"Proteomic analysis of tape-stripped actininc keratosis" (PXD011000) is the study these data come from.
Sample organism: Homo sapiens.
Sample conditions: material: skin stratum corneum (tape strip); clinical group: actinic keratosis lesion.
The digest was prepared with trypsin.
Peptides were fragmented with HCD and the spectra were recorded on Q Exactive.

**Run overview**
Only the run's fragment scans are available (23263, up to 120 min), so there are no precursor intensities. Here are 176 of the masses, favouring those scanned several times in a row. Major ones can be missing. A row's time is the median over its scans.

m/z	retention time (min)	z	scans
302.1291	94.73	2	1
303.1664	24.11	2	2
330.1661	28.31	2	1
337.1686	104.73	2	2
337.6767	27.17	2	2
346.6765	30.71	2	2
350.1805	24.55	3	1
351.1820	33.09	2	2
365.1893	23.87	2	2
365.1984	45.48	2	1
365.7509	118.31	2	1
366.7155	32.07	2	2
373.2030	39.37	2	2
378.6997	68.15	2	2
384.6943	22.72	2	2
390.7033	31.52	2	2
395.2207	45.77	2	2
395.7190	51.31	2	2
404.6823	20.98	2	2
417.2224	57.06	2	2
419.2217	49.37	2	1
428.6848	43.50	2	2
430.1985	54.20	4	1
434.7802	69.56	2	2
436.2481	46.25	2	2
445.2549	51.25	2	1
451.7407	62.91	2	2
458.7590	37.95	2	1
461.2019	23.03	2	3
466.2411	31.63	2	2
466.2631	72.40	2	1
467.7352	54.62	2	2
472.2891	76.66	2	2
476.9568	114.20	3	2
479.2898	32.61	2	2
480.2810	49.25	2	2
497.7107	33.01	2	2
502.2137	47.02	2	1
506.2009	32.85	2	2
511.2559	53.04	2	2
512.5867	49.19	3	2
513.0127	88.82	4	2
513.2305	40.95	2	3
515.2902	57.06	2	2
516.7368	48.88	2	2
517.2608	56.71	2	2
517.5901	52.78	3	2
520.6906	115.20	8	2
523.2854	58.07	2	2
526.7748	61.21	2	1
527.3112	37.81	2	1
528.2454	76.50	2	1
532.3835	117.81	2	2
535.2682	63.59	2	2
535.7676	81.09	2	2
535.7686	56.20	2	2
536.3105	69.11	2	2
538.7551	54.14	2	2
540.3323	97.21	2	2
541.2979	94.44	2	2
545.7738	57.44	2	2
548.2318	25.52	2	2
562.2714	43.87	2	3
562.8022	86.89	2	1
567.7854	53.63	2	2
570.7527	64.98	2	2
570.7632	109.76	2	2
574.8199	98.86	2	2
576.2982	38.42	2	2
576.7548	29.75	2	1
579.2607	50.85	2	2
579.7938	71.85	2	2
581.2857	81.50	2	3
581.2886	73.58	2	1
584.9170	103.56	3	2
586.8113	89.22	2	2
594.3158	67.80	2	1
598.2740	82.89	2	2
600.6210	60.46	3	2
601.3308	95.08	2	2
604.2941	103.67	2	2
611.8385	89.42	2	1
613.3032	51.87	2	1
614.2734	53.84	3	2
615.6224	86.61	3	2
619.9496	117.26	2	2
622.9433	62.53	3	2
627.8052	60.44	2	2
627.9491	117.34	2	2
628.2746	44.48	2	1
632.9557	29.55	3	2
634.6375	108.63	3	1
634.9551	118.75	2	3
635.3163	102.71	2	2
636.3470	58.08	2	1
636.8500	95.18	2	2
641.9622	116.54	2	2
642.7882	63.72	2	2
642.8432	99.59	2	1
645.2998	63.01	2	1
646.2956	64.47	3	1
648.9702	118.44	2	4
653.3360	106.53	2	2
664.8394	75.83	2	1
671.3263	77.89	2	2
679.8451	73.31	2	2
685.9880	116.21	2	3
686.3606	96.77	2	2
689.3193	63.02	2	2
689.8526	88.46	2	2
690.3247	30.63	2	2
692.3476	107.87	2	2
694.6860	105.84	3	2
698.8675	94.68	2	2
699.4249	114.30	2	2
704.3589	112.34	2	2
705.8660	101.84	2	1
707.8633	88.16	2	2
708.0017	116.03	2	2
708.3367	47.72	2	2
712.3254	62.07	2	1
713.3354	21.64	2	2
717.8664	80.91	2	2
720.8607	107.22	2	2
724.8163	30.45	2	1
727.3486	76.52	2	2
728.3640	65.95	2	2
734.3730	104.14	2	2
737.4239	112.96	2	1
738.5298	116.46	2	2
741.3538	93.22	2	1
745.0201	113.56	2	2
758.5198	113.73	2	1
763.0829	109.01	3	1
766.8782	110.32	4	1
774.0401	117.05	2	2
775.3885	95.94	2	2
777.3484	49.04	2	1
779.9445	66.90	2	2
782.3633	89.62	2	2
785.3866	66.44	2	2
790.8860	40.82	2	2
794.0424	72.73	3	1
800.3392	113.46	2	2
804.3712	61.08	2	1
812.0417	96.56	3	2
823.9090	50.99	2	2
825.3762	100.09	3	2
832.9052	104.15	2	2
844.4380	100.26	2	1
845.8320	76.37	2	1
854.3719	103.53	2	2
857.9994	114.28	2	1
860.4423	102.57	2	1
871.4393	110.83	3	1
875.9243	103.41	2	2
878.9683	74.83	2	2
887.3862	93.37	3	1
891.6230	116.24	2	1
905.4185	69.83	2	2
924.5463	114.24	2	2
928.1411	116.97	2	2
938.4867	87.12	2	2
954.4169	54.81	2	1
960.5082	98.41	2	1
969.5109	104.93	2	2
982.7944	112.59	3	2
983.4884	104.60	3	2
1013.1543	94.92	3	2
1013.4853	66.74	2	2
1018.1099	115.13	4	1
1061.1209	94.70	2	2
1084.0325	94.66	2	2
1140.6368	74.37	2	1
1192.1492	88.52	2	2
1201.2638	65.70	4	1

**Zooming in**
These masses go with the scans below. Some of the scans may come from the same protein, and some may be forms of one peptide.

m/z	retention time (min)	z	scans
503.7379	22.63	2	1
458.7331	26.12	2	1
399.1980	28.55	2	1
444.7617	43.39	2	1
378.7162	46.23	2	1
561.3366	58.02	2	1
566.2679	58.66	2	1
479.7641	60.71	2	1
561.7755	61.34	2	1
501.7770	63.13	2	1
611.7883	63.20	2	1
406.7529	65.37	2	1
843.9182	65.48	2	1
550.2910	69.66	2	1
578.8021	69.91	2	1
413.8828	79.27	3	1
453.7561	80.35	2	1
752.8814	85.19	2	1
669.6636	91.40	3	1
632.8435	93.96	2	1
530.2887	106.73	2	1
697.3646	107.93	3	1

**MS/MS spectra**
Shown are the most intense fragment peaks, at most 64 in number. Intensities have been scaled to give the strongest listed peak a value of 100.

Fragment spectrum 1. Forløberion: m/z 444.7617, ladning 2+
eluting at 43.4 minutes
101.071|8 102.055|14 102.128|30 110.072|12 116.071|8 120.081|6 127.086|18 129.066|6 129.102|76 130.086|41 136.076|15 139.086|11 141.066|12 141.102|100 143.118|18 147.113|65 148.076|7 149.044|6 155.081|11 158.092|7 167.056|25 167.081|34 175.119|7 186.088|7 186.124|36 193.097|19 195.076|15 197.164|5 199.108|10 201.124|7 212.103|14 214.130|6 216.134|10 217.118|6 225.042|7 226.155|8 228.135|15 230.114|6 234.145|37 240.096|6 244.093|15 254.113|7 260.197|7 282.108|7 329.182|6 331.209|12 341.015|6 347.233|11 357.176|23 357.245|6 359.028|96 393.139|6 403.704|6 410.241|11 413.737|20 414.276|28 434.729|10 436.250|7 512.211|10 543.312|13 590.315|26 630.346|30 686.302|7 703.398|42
Interpreted peaks: 147.113 = y1 +K | 234.145 = y2 +S | 590.315 = y5 +NEI | 703.398 = y6 +L | 186.124 = b1 +[Carbamidomethyl]-K | 129.102 = y1-H2O | 130.086 = y1-NH3 | 216.134 = y2-H2O | 217.118 = y2-NH3 | 436.250 = precursor-NH3++ | 357.176 = internal-LNE | 102.055 = E immonium
Peptide candidates:
1. [Carbamidomethyl]-KLNEISK, 85%
From: Galectin-3 (LGALS3, P17931) (or a close relative)

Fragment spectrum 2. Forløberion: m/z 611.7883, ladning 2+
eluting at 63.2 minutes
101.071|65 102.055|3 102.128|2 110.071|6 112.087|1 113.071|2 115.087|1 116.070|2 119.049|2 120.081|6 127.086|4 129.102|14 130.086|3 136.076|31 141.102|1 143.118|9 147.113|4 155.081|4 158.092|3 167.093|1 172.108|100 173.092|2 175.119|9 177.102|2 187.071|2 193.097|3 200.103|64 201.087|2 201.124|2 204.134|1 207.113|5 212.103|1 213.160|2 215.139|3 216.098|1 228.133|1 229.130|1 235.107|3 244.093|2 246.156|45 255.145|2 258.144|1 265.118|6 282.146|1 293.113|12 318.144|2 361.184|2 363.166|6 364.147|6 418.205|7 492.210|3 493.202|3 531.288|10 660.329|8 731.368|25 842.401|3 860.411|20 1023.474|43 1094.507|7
Interpreted peaks: 175.119 = y1 +R | 246.156 = y2 +A | 361.184 = y3 +D | 418.205 = y4 +G | 531.288 = y5 +L | 660.329 = y6 +E | 731.368 = y7 +A | 860.411 = y8 +E | 1023.474 = y9 +Y | 1094.507 = y10 +A | 200.103 = b2 +[Carbamidomethyl]-AA | 363.166 = b3 +Y | 492.210 = b4 +E | 158.092 = y1-NH3 | 229.130 = y2-NH3 | 842.401 = y8-H2O | 101.071 = a1 | 172.108 = a2 | 173.092 = internal-EA-CO | 187.071 = internal-DA | 201.087 = internal-EA | 207.113 = internal-AY-CO | 235.107 = internal-AY | 244.093 = internal-GDA | 265.118 = internal-YE-CO | 293.113 = internal-YE | 364.147 = internal-AYE | 102.055 = E immonium | 112.087 = R-NH3 immonium | 136.076 = Y immonium
Peptide candidates:
1. [Carbamidomethyl]-AAYEAELGDAR, 85%
From: Prelamin-A/C (LMNA, P02545)

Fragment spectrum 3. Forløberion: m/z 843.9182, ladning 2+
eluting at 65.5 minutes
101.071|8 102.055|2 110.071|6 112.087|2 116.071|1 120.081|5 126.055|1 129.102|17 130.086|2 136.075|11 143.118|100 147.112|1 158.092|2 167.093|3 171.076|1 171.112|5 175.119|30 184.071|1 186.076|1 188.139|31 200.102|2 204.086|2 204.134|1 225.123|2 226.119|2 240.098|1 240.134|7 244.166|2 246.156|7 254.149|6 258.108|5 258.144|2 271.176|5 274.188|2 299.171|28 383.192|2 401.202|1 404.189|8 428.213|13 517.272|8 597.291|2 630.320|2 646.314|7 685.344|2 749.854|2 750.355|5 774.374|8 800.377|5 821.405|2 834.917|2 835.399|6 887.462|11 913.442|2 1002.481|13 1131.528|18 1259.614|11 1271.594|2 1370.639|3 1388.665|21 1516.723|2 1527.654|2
Interpreted peaks: 175.119 = y1 +R | 404.189 = y3 +ND | 517.272 = y4 +L | 646.314 = y5 +E | 774.374 = y6 +Q | 887.462 = y7 +L | 1002.481 = y8 +D | 1131.528 = y9 +E | 1259.614 = y10 +K | 630.320 = y10++ | 1388.665 = y11 +E | 1516.723 = y12 +Q | 171.112 = b1 +[Carbamidomethyl]-L | 299.171 = b2 +Q | 428.213 = b3 +E | 685.344 = b5 +KE | 800.377 = b6 +D | 158.092 = y1-NH3 | 749.854 = y12-H2O++ | 750.355 = y12-NH3++ | 143.118 = a1 | 271.176 = a2 | 834.917 = precursor-H2O++ | 835.399 = precursor-NH3++ | 240.098 = internal-QE-H2O | 240.134 = internal-EK-H2O | 258.108 = internal-QE | 258.144 = internal-EK | 101.071 = Q immonium | 102.055 = E immonium | 112.087 = R-NH3 immonium
Peptide candidates:
1. [Carbamidomethyl]-LQEKEDLQELNDR, 85%
From: Prelamin-A/C (LMNA, P02545)

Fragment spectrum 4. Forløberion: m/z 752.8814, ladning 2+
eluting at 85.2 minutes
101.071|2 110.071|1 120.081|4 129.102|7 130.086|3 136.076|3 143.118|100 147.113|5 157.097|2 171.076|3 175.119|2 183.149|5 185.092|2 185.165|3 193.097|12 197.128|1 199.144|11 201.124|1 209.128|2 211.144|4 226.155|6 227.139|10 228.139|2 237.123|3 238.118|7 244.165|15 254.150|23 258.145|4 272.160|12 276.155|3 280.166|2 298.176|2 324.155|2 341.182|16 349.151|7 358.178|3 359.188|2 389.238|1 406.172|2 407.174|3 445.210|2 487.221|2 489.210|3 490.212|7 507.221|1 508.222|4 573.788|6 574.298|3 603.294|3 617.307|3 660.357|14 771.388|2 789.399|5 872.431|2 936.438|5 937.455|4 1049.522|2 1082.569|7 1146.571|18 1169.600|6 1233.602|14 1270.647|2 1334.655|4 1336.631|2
Interpreted peaks: 147.113 = y1 +K | 276.155 = y2 +E | 389.238 = y3 +I | 660.357 = y6 +PSS | 789.399 = y7 +E | 936.438 = y8 +M[Oxidation] | 1049.522 = y9 +L | 1146.571 = y10 +P | 573.788 = y10++ | 1233.602 = y11 +S | 617.307 = y11++ | 1334.655 = y12 +T | 272.160 = b2 +[Carbamidomethyl]-IT | 359.188 = b3 +S | 129.102 = y1-H2O | 130.086 = y1-NH3 | 258.145 = y2-H2O | 771.388 = y7-H2O | 872.431 = y8-CH4SO | 1082.569 = y10-CH4SO | 1169.600 = y11-CH4SO | 1270.647 = y12-CH4SO | 254.150 = b2-H2O | 341.182 = b3-H2O | 143.118 = a1 | 244.165 = a2 | 157.097 = internal-SP-CO | 183.149 = internal-PL-CO | 185.092 = internal-SP | 201.124 = internal-SI | 211.144 = internal-PL | 280.166 = internal-SPL-H2O | 298.176 = internal-SPL | 358.178 = internal-PLM[Oxidation] | 445.210 = internal-SPLM[Oxidation] | 487.221 = internal-PLM[Oxidation]E
Peptide candidates:
1. [Carbamidomethyl]-ITSPLM[Oxidation]EPSSIEK, 85%
From: Proteasome subunit alpha type-5 (PSMA5, P28066)

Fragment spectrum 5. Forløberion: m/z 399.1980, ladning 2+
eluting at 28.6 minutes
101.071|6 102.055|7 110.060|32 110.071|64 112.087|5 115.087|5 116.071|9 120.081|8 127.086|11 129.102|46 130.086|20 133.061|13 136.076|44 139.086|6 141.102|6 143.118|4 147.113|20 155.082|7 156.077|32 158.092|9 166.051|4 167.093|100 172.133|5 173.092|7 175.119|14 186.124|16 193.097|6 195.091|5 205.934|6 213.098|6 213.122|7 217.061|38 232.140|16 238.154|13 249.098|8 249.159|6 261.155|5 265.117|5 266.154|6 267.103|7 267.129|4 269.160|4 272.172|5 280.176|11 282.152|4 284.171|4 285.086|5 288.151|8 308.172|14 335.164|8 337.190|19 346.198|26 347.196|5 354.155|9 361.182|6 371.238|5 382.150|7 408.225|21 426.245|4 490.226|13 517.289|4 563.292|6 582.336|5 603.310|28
Interpreted peaks: 175.119 = y1 +R | 361.182 = y3 +GE | 158.092 = a1 | 101.071 = Q immonium | 102.055 = E immonium | 112.087 = R-NH3 immonium
Peptide candidates:
1. [Carbamidomethyl]-QPGPGER, 35%
From: Uncharacterized protein C9orf50 (C9orf50, Q5SZB4) (or a close relative), if the peptide is right

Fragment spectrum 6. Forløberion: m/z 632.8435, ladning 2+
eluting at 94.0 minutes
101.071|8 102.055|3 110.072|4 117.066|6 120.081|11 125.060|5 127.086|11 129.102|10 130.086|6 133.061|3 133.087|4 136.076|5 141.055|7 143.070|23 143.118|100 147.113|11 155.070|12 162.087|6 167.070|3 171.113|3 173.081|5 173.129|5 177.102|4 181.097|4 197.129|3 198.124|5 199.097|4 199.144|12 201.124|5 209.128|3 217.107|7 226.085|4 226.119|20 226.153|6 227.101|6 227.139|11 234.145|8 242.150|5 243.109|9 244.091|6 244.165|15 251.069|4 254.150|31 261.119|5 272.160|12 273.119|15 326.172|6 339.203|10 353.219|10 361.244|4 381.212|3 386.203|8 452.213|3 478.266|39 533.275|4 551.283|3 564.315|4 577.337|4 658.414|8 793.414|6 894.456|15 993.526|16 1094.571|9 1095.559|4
Interpreted peaks: 147.113 = y1 +K | 234.145 = y2 +S | 381.212 = y3 +F | 478.266 = y4 +P | 577.337 = y5 +V | 793.414 = y7 +SE | 894.456 = y8 +T | 993.526 = y9 +V | 1094.571 = y10 +T | 171.113 = b1 +[Carbamidomethyl]-I | 272.160 = b2 +T | 129.102 = y1-H2O | 130.086 = y1-NH3 | 254.150 = b2-H2O | 353.219 = b3-H2O | 143.118 = a1 | 244.165 = a2 | 173.129 = internal-TV-CO | 197.129 = internal-VP | 201.124 = internal-TV | 326.172 = internal-EVP | 102.055 = E immonium | 120.081 = F immonium
Peptide candidates:
1. [Carbamidomethyl]-ITVTSEVPFSK, 85%
From: Large ribosomal subunit protein eL22 (RPL22, P35268)

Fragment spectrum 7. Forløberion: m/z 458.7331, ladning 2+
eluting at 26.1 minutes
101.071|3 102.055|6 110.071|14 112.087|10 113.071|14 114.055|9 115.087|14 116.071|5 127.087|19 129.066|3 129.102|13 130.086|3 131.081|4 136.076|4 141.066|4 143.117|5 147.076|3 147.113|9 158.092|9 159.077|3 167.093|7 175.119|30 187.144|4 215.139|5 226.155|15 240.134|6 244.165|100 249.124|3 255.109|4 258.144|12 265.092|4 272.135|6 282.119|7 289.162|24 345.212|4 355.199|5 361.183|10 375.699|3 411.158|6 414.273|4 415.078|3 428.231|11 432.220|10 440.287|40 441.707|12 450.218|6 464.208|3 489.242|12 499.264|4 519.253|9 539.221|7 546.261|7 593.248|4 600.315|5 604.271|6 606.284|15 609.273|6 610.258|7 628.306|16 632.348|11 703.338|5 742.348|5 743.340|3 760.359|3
Interpreted peaks: 175.119 = y1 +R | 289.162 = y2 +N | 489.242 = y4 +AE | 604.271 = y5 +D | 703.338 = y6 +V | 428.231 = b3 +[Carbamidomethyl]-RVD | 499.264 = b4 +A | 628.306 = b5 +E | 742.348 = b6 +N | 158.092 = y1-NH3 | 272.135 = y2-NH3 | 600.315 = a5 | 450.218 = precursor-NH3++ | 102.055 = E immonium | 112.087 = R-NH3 immonium
Peptide candidates:
1. [Carbamidomethyl]-RVDAENR, 60%
From: Prelamin-A/C (LMNA, P02545), if the peptide is right

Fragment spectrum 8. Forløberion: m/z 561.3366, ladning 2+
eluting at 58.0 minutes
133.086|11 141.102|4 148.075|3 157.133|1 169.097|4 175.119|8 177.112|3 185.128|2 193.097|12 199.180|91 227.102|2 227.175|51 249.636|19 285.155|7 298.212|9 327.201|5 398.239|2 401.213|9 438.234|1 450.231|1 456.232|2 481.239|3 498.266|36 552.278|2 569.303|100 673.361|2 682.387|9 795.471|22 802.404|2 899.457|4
Interpreted peaks: none
Peptide candidates: unassigned

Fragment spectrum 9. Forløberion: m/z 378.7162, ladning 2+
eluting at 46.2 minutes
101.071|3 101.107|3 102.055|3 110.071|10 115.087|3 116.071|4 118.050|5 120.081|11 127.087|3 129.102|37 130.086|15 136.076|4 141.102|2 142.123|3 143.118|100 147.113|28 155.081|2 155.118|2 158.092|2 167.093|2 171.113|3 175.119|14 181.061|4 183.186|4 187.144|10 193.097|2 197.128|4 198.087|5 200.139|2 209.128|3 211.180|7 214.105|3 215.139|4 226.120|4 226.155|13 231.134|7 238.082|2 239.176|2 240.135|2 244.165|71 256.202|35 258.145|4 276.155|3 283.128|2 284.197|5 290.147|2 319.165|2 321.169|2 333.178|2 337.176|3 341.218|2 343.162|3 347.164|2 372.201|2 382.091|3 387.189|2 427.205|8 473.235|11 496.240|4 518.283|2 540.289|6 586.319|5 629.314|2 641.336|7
Interpreted peaks: 147.113 = y1 +K | 244.165 = y2 +P | 473.235 = y5 +GGD | 586.319 = y6 +I | 171.113 = b1 +[Carbamidomethyl]-I | 284.197 = b2 +I | 341.218 = b3 +G | 129.102 = y1-H2O | 130.086 = y1-NH3 | 226.155 = y2-H2O | 143.118 = a1 | 256.202 = a2 | 343.162 = internal-IGGD | 101.107 = K immonium
Peptide candidates:
1. [Carbamidomethyl]-IIGGDPK, 90%
From: WD repeat-containing protein 1 (WDR1, O75083)

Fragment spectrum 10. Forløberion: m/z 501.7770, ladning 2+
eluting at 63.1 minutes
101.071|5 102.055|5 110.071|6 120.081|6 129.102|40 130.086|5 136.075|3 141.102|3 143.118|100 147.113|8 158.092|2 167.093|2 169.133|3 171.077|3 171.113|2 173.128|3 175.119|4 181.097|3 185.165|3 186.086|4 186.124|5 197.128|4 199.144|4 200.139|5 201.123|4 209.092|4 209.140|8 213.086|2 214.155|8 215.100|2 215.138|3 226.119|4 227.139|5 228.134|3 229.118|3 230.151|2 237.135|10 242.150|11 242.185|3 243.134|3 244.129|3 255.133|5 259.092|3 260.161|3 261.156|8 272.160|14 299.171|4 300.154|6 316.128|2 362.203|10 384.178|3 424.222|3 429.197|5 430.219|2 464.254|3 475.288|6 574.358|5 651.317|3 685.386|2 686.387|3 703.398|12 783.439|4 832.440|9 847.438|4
Interpreted peaks: 147.113 = y1 +K | 261.156 = y2 +N | 362.203 = y3 +T | 475.288 = y4 +L | 574.358 = y5 +V | 703.398 = y6 +E | 832.440 = y7 +E | 171.113 = b1 +[Carbamidomethyl]-L | 300.154 = b2 +E | 429.197 = b3 +E | 129.102 = y1-H2O | 130.086 = y1-NH3 | 244.129 = y2-NH3 | 685.386 = y6-H2O | 143.118 = a1 | 272.160 = a2 | 197.128 = internal-LT-H2O | 201.123 = internal-EV-CO | 215.138 = internal-LT | 229.118 = internal-EV | 259.092 = internal-EE | 102.055 = E immonium
Peptide candidates:
1. [Carbamidomethyl]-LEEVLTNK, 90%
From: Glutathione S-transferase omega-1 (GSTO1, P78417)

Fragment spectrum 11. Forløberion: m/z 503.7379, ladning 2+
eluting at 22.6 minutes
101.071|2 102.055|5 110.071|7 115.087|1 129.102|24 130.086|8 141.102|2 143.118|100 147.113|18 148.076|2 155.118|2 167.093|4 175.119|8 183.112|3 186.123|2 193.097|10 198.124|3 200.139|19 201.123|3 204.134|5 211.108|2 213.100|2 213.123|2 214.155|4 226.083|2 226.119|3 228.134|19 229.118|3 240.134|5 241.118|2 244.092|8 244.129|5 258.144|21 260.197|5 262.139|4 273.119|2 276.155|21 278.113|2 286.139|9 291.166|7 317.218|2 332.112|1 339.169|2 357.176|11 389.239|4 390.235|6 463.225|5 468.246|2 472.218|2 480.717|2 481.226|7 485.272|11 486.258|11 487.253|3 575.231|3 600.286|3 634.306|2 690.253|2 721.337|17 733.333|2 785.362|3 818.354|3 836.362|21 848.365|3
Interpreted peaks: 147.113 = y1 +K | 262.139 = y2 +D | 390.235 = y3 +K | 634.306 = y5 +ED | 721.337 = y6 +S | 836.362 = y7 +D | 286.139 = b2 +[Carbamidomethyl]-LD | 129.102 = y1-H2O | 130.086 = y1-NH3 | 244.129 = y2-H2O | 487.253 = y4-H2O | 818.354 = y7-H2O | 143.118 = a1 | 258.144 = a2 | 102.055 = E immonium
Peptide candidates:
1. [Carbamidomethyl]-LDSEDKDK, 90%
From: Elongation factor 2 (EEF2, P13639)

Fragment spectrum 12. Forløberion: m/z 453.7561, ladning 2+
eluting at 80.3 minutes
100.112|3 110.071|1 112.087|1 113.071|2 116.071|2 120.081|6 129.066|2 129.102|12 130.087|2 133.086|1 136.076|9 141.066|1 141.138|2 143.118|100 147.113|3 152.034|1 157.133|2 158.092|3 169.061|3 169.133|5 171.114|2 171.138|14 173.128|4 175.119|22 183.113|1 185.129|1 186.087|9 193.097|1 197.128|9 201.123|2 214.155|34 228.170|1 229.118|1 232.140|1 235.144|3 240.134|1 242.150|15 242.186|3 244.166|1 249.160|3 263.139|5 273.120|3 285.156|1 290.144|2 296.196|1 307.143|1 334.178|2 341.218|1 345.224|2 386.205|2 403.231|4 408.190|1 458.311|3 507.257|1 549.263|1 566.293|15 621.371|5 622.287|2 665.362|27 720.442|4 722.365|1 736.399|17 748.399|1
Interpreted peaks: 175.119 = y1 +R | 290.144 = y2 +D | 403.231 = y3 +I | 566.293 = y4 +Y | 665.362 = y5 +V | 736.399 = y6 +A | 171.114 = b1 +[Carbamidomethyl]-L | 242.150 = b2 +A | 341.218 = b3 +V | 158.092 = y1-NH3 | 273.120 = y2-NH3 | 386.205 = y3-NH3 | 549.263 = y4-NH3 | 143.118 = a1 | 214.155 = a2 | 201.123 = internal-ID-CO | 229.118 = internal-ID | 235.144 = internal-VY-CO | 263.139 = internal-VY | 334.178 = internal-AVY | 112.087 = R-NH3 immonium | 136.076 = Y immonium
Peptide candidates:
1. [Carbamidomethyl]-LAVYIDR, 90%
From: Prelamin-A/C (LMNA, P02545)

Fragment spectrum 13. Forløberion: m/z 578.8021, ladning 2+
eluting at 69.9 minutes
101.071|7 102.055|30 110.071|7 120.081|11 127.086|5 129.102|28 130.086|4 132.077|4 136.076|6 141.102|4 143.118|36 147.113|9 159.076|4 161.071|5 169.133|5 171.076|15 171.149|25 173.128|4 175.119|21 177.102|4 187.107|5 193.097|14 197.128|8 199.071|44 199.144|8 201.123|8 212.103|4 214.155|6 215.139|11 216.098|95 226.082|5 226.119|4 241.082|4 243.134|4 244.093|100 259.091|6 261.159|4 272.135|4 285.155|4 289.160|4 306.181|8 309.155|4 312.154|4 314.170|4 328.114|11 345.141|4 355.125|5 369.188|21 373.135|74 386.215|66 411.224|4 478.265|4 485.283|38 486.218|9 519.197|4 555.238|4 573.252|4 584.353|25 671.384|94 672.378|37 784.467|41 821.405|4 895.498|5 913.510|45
Interpreted peaks: 175.119 = y1 +R | 289.160 = y2 +N | 386.215 = y3 +P | 485.283 = y4 +V | 584.353 = y5 +V | 671.384 = y6 +S | 784.467 = y7 +I | 913.510 = y8 +E | 244.093 = b2 +[Carbamidomethyl]-GE | 373.135 = b3 +E | 486.218 = b4 +I | 573.252 = b5 +S | 272.135 = y2-NH3 | 369.188 = y3-NH3 | 895.498 = y8-H2O | 226.082 = b2-H2O | 355.125 = b3-H2O | 555.238 = b5-H2O | 216.098 = a2 | 345.141 = a3 | 169.133 = internal-VP-CO | 171.149 = internal-VV-CO | 173.128 = internal-IS-CO | 187.107 = internal-SV | 197.128 = internal-VP | 199.144 = internal-VV | 201.123 = internal-IS | 212.103 = internal-PN | 215.139 = internal-EI-CO | 241.082 = internal-EE-H2O | 243.134 = internal-EI | 259.091 = internal-EE | 102.055 = E immonium
Peptide candidates:
1. [Carbamidomethyl]-GEEISVVPNR, 55%
2. GE[Carbamidomethyl]EISVVPNR, 15%
Same sequence; the site is what is uncertain.
From: Interleukin-36 receptor antagonist protein (IL36RN, Q9UBH0), if the peptide is right

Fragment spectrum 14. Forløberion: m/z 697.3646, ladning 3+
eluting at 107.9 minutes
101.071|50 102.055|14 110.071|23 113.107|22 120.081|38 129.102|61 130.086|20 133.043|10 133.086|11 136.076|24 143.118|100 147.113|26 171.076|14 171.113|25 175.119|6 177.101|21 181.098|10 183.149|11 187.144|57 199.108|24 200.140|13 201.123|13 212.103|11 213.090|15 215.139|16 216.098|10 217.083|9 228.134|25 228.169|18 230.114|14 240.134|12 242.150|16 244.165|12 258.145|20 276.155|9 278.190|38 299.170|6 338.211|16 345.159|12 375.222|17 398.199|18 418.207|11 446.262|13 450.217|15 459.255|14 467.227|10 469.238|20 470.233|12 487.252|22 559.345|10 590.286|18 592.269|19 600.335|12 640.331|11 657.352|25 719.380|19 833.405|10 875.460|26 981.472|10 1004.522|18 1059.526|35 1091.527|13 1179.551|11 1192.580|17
Interpreted peaks: 147.113 = y1 +K | 276.155 = y2 +E | 375.222 = y3 +V | 446.262 = y4 +A | 559.345 = y5 +L | 719.380 = y6 +C[Carbamidomethyl] | 875.460 = y8 +GV | 1004.522 = y9 +E | 1091.527 = y10 +S | 1192.580 = y11 +T | 171.113 = b1 +[Carbamidomethyl]-L | 228.134 = b2 +G | 487.252 = b5 +STA | 600.335 = b6 +I | 657.352 = b7 +G | 129.102 = y1-H2O | 130.086 = y1-NH3 | 258.145 = y2-H2O | 398.199 = b4-H2O | 469.238 = b5-H2O | 143.118 = a1 | 200.140 = a2 | 459.255 = a5 | 242.150 = internal-AIG | 299.170 = internal-GIQ | 345.159 = internal-C[Carbamidomethyl]LA | 101.071 = Q immonium | 102.055 = E immonium | 133.043 = C(cam) immonium
Peptide candidates:
1. [Carbamidomethyl]-LGSTAIGIQTSEGVC[Carbamidomethyl]LAVEK, 85%
From: Proteasome subunit alpha type-5 (PSMA5, P28066)

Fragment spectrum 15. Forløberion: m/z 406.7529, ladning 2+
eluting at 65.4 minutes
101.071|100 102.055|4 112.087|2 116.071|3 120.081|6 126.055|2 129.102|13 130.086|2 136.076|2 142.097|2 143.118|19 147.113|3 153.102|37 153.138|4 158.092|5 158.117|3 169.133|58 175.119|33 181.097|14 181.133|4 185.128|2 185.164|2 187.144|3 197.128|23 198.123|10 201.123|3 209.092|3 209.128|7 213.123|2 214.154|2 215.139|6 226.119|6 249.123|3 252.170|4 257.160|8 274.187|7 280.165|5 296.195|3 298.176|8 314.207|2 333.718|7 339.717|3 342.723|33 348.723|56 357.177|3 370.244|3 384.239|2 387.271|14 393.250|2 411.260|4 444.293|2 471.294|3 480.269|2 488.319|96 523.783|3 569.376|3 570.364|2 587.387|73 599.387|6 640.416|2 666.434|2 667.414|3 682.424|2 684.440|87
Interpreted peaks: 175.119 = y1 +R | 274.187 = y2 +V | 387.271 = y3 +L | 488.319 = y4 +T | 587.387 = y5 +V | 684.440 = y6 +P | 342.723 = y6++ | 226.119 = b2 +[Carbamidomethyl]-AP | 158.092 = y1-NH3 | 257.160 = y2-NH3 | 370.244 = y3-NH3 | 471.294 = y4-NH3 | 569.376 = y5-H2O | 570.364 = y5-NH3 | 666.434 = y6-H2O | 667.414 = y6-NH3 | 333.718 = y6-H2O++ | 101.071 = a1 | 198.123 = a2 | 169.133 = internal-PV-CO | 187.144 = internal-TL-CO | 197.128 = internal-PV | 201.123 = internal-VT | 215.139 = internal-TL | 280.165 = internal-PVT-H2O | 296.195 = internal-VTL-H2O | 298.176 = internal-PVT | 314.207 = internal-VTL | 411.260 = internal-PVTL | 112.087 = R-NH3 immonium
Peptide candidates:
1. [Carbamidomethyl]-APVTLVR, 85%
From: Ly6/PLAUR domain-containing protein 5 (LYPD5, Q6UWN5)

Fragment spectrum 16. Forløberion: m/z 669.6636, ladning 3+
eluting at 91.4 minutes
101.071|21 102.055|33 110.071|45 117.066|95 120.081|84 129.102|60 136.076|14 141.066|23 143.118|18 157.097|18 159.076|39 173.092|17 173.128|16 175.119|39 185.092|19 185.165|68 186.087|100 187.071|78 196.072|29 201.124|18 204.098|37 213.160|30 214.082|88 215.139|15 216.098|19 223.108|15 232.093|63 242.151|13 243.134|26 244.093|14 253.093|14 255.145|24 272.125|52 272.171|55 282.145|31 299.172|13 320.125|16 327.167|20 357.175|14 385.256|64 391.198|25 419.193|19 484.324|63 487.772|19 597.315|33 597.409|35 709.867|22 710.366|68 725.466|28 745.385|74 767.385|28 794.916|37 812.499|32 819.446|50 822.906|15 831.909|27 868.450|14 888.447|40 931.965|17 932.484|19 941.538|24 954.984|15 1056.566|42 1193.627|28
Interpreted peaks: 175.119 = y1 +R | 272.171 = y2 +P | 385.256 = y3 +L | 484.324 = y4 +V | 597.409 = y5 +L | 725.466 = y7 +GA | 812.499 = y8 +S | 941.538 = y9 +E | 1056.566 = y10 +D | 1193.627 = y11 +H | 597.315 = y11++ | 710.366 = y13++ +PE | 767.385 = y14++ +N | 831.909 = y15++ +E | 888.447 = y16++ +L | 931.965 = y17++ +S | 232.093 = b2 +[Carbamidomethyl]-SS | 255.145 = y2-NH3 | 822.906 = y15-H2O++ | 214.082 = b2-H2O | 327.167 = b3-H2O | 117.066 = a1 | 204.098 = a2 | 173.128 = internal-SL-CO | 185.165 = internal-LV-CO | 201.124 = internal-SL | 213.160 = internal-LV | 215.139 = internal-LE-CO | 216.098 = internal-SGA | 242.151 = internal-GAL | 243.134 = internal-LE | 244.093 = internal-EN | 253.093 = internal-HD | 357.175 = internal-LEN | 102.055 = E immonium | 110.071 = H immonium
Peptide candidates:
1. [Carbamidomethyl]-SSLENPEHDESGALVLPR, 85%
From: Three prime repair exonuclease 2 (TREX2, Q9BQ50)

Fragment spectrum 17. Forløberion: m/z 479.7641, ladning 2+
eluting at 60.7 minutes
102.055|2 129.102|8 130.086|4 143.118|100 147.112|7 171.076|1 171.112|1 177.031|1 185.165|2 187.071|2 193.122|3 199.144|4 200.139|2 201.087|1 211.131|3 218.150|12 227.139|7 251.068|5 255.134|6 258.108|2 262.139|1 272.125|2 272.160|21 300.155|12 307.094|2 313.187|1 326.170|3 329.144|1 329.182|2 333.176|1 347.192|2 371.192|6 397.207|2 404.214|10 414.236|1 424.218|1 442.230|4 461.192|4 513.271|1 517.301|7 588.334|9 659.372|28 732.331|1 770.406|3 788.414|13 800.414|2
Interpreted peaks: 147.112 = y1 +K | 218.150 = y2 +A | 347.192 = y3 +E | 404.214 = y4 +G | 517.301 = y5 +L | 588.334 = y6 +A | 659.372 = y7 +A | 788.414 = y8 +E | 171.112 = b1 +[Carbamidomethyl]-L | 300.155 = b2 +E | 371.192 = b3 +A | 442.230 = b4 +A | 129.102 = y1-H2O | 130.086 = y1-NH3 | 200.139 = y2-H2O | 329.182 = y3-H2O | 770.406 = y8-H2O | 424.218 = b4-H2O | 143.118 = a1 | 272.160 = a2 | 414.236 = a4 | 187.071 = internal-GE | 201.087 = internal-EA | 258.108 = internal-GEA | 272.125 = internal-EAA | 313.187 = internal-AALG | 102.055 = E immonium
Peptide candidates:
1. [Carbamidomethyl]-LEAALGEAK, 85%
From: Prelamin-A/C (LMNA, P02545)

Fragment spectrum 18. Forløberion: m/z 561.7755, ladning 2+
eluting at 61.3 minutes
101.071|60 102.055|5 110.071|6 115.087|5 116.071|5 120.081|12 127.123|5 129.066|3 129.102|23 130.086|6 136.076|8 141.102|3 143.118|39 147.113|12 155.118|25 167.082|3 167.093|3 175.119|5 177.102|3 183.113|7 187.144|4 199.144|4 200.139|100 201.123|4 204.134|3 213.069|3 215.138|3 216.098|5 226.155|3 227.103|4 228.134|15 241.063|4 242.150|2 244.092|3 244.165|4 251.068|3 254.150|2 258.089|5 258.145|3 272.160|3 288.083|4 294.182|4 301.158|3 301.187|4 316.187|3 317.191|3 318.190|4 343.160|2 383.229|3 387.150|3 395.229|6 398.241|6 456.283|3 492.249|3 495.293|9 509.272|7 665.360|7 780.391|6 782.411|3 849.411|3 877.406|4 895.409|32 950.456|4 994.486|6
Interpreted peaks: 147.113 = y1 +K | 294.182 = y2 +F | 395.229 = y3 +T | 509.272 = y4 +N | 665.360 = y6 +GV | 780.391 = y7 +D | 895.409 = y8 +D | 994.486 = y9 +V | 129.066 = b1 +[Carbamidomethyl]-A | 228.134 = b2 +V | 343.160 = b3 +D | 129.102 = y1-H2O | 130.086 = y1-NH3 | 492.249 = y4-NH3 | 877.406 = y8-H2O | 101.071 = a1 | 200.139 = a2 | 216.098 = internal-NT | 288.083 = internal-DDG | 387.150 = internal-VDDG | 120.081 = F immonium
Peptide candidates:
1. [Carbamidomethyl]-AVDDGVNTFK, 85%
From: T-complex protein 1 subunit theta (CCT8, P50990)

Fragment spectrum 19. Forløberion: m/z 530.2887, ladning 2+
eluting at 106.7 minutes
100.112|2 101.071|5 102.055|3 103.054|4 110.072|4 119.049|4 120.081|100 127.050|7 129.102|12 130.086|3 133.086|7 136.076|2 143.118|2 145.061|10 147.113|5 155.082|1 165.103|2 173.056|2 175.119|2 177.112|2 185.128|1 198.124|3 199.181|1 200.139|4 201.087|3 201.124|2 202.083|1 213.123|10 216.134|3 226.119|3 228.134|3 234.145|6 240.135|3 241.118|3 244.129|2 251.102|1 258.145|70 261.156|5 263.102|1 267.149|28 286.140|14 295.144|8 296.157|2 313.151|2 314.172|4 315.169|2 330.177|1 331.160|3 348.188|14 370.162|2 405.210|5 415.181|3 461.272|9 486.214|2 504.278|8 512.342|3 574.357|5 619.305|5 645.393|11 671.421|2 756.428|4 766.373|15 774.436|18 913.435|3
Interpreted peaks: 147.113 = y1 +K | 234.145 = y2 +S | 348.188 = y3 +N | 461.272 = y4 +L | 574.357 = y5 +L | 645.393 = y6 +A | 774.436 = y7 +E | 173.056 = b1 +[Carbamidomethyl]-D | 286.140 = b2 +L | 415.181 = b3 +E | 486.214 = b4 +A | 129.102 = y1-H2O | 130.086 = y1-NH3 | 216.134 = y2-H2O | 330.177 = y3-H2O | 331.160 = y3-NH3 | 756.428 = y7-H2O | 145.061 = a1 | 258.145 = a2 | 314.172 = internal-LEA | 315.169 = internal-LNS | 102.055 = E immonium
Peptide candidates:
1. [Carbamidomethyl]-DLEALLNSK, 85%
From: Prelamin-A/C (LMNA, P02545)

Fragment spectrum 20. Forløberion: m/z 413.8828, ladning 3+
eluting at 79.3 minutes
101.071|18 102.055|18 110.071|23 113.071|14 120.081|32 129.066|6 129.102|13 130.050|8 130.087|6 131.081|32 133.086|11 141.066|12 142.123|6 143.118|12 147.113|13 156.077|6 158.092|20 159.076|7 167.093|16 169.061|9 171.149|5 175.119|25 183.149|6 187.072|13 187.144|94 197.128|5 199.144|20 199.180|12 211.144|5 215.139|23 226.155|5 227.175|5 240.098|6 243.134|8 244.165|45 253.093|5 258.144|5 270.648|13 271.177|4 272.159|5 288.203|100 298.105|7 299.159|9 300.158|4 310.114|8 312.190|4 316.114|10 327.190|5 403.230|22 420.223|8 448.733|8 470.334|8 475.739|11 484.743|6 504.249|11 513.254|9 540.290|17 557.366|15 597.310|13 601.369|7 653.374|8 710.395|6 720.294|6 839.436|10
Interpreted peaks: 175.119 = y1 +R | 288.203 = y2 +L | 403.230 = y3 +D | 540.290 = y4 +H | 270.648 = y4++ | 653.374 = y5 +L | 327.190 = y5++ | 839.436 = y7 +GE | 420.223 = y7++ | 484.743 = y8++ +E | 159.076 = b1 +[Carbamidomethyl]-T | 272.159 = b2 +L | 158.092 = y1-NH3 | 271.177 = y2-NH3 | 475.739 = y8-H2O++ | 131.081 = a1 | 244.165 = a2 | 169.061 = internal-EG-H2O | 187.072 = internal-EG | 215.139 = internal-LE-CO | 243.134 = internal-LE | 253.093 = internal-HD | 298.105 = internal-EGE-H2O | 300.158 = internal-LEG | 316.114 = internal-EGE | 102.055 = E immonium | 110.071 = H immonium
Peptide candidates:
1. [Carbamidomethyl]-TLEGELHDLR, 40%
2. TLEGE[Carbamidomethyl]LHDLR, 15%
3. TLEGELH[Carbamidomethyl]DLR, 10%
4. TLE[Carbamidomethyl]GELHDLR, 5%
Same sequence; the site is what is uncertain.
From: Prelamin-A/C (LMNA, P02545), if the peptide is right

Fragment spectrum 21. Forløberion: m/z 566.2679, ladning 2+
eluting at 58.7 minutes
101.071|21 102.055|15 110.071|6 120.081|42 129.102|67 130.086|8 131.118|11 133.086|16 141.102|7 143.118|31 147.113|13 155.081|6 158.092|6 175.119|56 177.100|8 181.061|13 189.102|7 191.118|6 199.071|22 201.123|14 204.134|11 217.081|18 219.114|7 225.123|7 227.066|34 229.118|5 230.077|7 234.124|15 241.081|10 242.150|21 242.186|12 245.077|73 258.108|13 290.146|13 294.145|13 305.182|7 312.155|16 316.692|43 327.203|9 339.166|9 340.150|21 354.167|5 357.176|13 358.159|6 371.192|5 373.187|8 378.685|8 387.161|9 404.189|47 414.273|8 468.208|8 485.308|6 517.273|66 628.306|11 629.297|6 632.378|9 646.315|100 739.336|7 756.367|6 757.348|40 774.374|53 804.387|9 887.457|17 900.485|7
Compared with scan 3, this peptide measures about 555.30 Da lighter. Shared peaks include that scan's y1, y3, y4, y5, y6 and y7. Shifted by that mass: scan 3's b6 to 245.077 (b2 here).
Interpreted peaks: 175.119 = y1 +R | 290.146 = y2 +D | 404.189 = y3 +N | 517.273 = y4 +L | 646.315 = y5 +E | 774.374 = y6 +Q | 887.457 = y7 +L | 245.077 = b2 +ED | 358.159 = b3 +L | 158.092 = y1-NH3 | 387.161 = y3-NH3 | 628.306 = y5-H2O | 756.367 = y6-H2O | 757.348 = y6-NH3 | 378.685 = y6-H2O++ | 227.066 = b2-H2O | 340.150 = b3-H2O | 468.208 = b4-H2O | 102.055 = a1 | 217.081 = a2 | 201.123 = internal-DL-CO | 229.118 = internal-DL | 230.077 = internal-ND | 242.150 = internal-LQ | 258.108 = internal-QE | 357.176 = internal-DLQ | 371.192 = internal-LQE | 101.071 = Q immonium
Peptide candidates:
1. EDLQELNDR, 99%
From: Prelamin-A/C (LMNA, P02545)

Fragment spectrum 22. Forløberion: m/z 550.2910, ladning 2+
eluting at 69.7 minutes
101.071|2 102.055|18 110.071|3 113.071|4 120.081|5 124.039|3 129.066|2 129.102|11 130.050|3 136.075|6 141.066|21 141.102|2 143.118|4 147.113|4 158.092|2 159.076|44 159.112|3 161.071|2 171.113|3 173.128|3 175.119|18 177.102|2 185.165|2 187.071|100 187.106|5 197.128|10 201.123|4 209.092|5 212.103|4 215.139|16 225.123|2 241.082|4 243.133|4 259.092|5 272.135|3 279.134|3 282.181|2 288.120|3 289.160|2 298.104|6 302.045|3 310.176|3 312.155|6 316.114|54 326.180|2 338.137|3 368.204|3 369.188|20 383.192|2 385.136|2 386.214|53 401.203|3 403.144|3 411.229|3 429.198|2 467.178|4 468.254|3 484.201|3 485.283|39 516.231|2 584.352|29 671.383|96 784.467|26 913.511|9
Interpreted peaks: 175.119 = y1 +R | 289.160 = y2 +N | 386.214 = y3 +P | 485.283 = y4 +V | 584.352 = y5 +V | 671.383 = y6 +S | 784.467 = y7 +I | 913.511 = y8 +E | 187.071 = b2 +GE | 316.114 = b3 +E | 429.198 = b4 +I | 516.231 = b5 +S | 158.092 = y1-NH3 | 272.135 = y2-NH3 | 368.204 = y3-H2O | 369.188 = y3-NH3 | 468.254 = y4-NH3 | 298.104 = b3-H2O | 159.076 = a2 | 288.120 = a3 | 401.203 = a4 | 159.112 = internal-SV-CO | 173.128 = internal-IS-CO | 187.106 = internal-SV | 197.128 = internal-VP | 201.123 = internal-IS | 212.103 = internal-PN | 215.139 = internal-EI-CO | 225.123 = internal-EI-H2O | 241.082 = internal-EE-H2O | 243.133 = internal-EI | 259.092 = internal-EE | 102.055 = E immonium
Peptide candidates:
1. GEEISVVPNR, 99%
From: Interleukin-36 receptor antagonist protein (IL36RN, Q9UBH0)

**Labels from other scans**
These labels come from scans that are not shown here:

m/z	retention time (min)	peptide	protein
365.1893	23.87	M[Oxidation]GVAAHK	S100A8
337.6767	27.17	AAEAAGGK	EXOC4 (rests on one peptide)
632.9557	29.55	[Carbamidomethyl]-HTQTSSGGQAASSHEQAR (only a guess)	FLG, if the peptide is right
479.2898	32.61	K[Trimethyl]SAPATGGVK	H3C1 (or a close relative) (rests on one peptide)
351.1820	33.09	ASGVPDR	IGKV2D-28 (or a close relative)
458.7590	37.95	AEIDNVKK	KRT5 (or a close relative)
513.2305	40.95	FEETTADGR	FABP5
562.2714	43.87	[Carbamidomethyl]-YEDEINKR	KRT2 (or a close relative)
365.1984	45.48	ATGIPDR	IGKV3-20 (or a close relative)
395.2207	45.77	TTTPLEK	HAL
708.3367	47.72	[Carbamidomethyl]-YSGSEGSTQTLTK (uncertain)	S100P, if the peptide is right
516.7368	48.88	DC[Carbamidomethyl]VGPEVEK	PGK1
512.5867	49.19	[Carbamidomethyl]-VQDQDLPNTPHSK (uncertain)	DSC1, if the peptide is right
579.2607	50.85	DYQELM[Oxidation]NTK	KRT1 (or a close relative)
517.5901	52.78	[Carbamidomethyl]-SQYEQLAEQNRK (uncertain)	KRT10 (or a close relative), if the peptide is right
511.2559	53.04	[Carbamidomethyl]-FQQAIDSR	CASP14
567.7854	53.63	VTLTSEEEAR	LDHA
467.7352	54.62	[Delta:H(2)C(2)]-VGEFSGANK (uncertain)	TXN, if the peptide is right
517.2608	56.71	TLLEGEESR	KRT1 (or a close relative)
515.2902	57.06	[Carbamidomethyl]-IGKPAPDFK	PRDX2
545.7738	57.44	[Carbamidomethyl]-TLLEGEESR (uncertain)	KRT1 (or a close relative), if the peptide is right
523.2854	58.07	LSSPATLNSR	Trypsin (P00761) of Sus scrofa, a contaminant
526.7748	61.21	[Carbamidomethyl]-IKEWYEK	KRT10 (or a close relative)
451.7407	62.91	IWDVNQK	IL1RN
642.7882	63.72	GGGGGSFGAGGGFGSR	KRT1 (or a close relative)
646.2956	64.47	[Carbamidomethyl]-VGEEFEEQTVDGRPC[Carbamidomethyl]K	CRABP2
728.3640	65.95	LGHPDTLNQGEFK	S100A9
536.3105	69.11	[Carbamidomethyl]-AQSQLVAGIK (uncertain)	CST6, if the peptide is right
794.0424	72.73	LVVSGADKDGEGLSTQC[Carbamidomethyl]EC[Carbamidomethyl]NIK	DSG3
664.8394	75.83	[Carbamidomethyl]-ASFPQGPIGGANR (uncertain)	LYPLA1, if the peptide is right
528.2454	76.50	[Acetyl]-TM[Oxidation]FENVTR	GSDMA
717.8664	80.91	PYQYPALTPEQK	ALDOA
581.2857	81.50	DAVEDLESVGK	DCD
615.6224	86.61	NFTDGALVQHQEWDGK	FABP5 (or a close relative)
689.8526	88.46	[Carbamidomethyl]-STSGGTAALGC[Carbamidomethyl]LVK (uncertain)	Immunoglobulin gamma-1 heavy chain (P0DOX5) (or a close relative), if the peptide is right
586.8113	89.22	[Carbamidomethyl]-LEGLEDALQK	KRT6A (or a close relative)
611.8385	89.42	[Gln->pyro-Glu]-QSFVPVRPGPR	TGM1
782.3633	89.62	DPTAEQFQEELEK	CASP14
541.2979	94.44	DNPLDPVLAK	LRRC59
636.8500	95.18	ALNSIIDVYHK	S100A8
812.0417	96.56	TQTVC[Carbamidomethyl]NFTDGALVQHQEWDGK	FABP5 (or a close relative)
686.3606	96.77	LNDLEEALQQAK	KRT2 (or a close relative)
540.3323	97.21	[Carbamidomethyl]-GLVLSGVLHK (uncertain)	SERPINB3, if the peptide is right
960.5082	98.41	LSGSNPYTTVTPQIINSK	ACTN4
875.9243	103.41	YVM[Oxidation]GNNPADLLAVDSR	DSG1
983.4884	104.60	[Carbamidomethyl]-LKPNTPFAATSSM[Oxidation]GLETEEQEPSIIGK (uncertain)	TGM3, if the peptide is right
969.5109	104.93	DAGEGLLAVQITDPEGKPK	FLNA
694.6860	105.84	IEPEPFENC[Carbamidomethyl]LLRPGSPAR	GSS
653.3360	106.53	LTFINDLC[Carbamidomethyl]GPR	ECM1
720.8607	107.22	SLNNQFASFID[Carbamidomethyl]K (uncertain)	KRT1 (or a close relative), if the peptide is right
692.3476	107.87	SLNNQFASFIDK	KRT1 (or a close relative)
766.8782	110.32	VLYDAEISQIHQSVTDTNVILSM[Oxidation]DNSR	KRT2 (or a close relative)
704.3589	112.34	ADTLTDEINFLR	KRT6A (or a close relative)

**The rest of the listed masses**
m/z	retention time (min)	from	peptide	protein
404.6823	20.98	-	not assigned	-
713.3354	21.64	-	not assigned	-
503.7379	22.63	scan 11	[Carbamidomethyl]-LDSEDKDK	EEF2
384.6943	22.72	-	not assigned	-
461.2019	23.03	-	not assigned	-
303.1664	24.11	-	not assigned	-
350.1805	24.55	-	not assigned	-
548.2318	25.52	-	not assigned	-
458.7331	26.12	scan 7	[Carbamidomethyl]-RVDAENR (uncertain)	LMNA, if the peptide is right
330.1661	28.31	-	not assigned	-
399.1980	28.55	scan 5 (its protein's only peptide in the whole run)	[Carbamidomethyl]-QPGPGER (only a guess)	C9orf50 (or a close relative), if the peptide is right (rests on one peptide)
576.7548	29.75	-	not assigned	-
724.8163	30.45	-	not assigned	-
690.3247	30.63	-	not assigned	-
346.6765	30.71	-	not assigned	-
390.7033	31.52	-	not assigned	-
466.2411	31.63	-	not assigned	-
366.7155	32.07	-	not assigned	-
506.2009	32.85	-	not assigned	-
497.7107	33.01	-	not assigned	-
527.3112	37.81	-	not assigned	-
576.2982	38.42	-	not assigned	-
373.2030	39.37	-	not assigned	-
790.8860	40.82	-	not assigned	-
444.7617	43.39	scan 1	[Carbamidomethyl]-KLNEISK	LGALS3 (or a close relative)
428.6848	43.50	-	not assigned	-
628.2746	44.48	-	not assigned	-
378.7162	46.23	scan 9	[Carbamidomethyl]-IIGGDPK	WDR1
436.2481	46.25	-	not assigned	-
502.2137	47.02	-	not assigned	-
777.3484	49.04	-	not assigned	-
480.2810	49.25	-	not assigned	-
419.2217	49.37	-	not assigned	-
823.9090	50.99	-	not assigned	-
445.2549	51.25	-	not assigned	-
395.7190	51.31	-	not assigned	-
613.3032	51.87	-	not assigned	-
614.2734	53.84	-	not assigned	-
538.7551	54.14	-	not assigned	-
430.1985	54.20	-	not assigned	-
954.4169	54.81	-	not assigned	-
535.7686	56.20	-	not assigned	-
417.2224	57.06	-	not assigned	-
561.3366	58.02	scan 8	not assigned	-
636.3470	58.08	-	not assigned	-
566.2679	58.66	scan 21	EDLQELNDR	LMNA
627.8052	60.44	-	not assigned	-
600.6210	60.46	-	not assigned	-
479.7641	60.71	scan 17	[Carbamidomethyl]-LEAALGEAK	LMNA
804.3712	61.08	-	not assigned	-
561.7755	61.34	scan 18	[Carbamidomethyl]-AVDDGVNTFK	CCT8
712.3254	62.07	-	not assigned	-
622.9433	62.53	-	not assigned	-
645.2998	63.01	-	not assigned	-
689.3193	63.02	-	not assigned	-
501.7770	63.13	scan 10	[Carbamidomethyl]-LEEVLTNK	GSTO1
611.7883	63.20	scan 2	[Carbamidomethyl]-AAYEAELGDAR	LMNA
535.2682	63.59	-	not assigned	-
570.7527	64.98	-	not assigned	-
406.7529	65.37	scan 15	[Carbamidomethyl]-APVTLVR	LYPD5
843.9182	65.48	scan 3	[Carbamidomethyl]-LQEKEDLQELNDR	LMNA
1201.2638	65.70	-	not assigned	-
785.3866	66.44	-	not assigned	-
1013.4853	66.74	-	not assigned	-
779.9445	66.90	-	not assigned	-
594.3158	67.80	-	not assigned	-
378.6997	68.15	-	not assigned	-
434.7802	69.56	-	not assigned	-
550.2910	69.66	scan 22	GEEISVVPNR	IL36RN
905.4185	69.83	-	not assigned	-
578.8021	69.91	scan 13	[Carbamidomethyl]-GEEISVVPNR (uncertain)	IL36RN, if the peptide is right
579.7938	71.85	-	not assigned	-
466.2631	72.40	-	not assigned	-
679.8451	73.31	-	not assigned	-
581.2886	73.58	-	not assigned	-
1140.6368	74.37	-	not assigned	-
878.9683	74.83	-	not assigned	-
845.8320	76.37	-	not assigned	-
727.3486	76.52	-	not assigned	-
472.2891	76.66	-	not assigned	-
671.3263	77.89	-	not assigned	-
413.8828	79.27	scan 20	[Carbamidomethyl]-TLEGELHDLR (only a guess)	LMNA, if the peptide is right
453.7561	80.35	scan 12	[Carbamidomethyl]-LAVYIDR	LMNA
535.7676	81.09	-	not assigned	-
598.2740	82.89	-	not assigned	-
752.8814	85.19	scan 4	[Carbamidomethyl]-ITSPLM[Oxidation]EPSSIEK	PSMA5
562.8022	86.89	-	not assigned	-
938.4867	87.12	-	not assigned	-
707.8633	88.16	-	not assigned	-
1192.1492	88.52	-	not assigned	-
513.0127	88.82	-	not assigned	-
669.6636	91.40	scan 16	[Carbamidomethyl]-SSLENPEHDESGALVLPR	TREX2
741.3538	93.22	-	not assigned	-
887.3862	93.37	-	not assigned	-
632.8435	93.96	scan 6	[Carbamidomethyl]-ITVTSEVPFSK	RPL22
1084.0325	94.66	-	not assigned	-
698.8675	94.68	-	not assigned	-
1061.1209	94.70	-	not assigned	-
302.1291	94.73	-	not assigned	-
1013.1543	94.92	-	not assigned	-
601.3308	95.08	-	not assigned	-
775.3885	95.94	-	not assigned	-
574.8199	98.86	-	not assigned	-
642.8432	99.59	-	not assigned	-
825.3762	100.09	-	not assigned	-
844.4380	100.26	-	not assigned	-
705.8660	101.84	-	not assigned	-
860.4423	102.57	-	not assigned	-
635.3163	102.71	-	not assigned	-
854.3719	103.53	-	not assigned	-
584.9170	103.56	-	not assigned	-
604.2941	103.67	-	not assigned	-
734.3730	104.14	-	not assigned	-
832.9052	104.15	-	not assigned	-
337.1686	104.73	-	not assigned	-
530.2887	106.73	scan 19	[Carbamidomethyl]-DLEALLNSK	LMNA
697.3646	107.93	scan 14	[Carbamidomethyl]-LGSTAIGIQTSEGVC[Carbamidomethyl]LAVEK	PSMA5
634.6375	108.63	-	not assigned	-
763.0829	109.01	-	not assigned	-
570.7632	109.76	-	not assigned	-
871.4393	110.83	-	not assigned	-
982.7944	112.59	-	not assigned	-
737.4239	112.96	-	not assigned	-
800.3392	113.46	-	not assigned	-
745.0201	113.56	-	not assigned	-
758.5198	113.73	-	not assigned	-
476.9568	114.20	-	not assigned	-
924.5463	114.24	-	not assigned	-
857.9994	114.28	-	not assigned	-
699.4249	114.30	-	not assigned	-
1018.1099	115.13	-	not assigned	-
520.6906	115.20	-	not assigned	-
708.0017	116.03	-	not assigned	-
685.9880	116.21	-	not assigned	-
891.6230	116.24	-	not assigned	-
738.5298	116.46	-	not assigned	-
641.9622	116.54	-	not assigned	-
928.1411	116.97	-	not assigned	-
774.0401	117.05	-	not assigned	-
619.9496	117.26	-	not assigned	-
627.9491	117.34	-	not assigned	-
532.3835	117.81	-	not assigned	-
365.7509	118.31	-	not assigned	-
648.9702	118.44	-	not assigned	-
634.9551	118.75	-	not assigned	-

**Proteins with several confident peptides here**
- Scans 2, 3, 12, 17, 19 and 21: 6 peptides of Prelamin-A/C (LMNA, P02545). These scans cover residues 29-48, 79-89, 136-144 and 172-180 of its 664 residues. Scans 7 and 20 may belong here too.
- Scans 4 and 14: 2 peptides of Proteasome subunit alpha type-5 (PSMA5, P28066). These scans cover residues 33-52 and 54-66 of its 241 residues.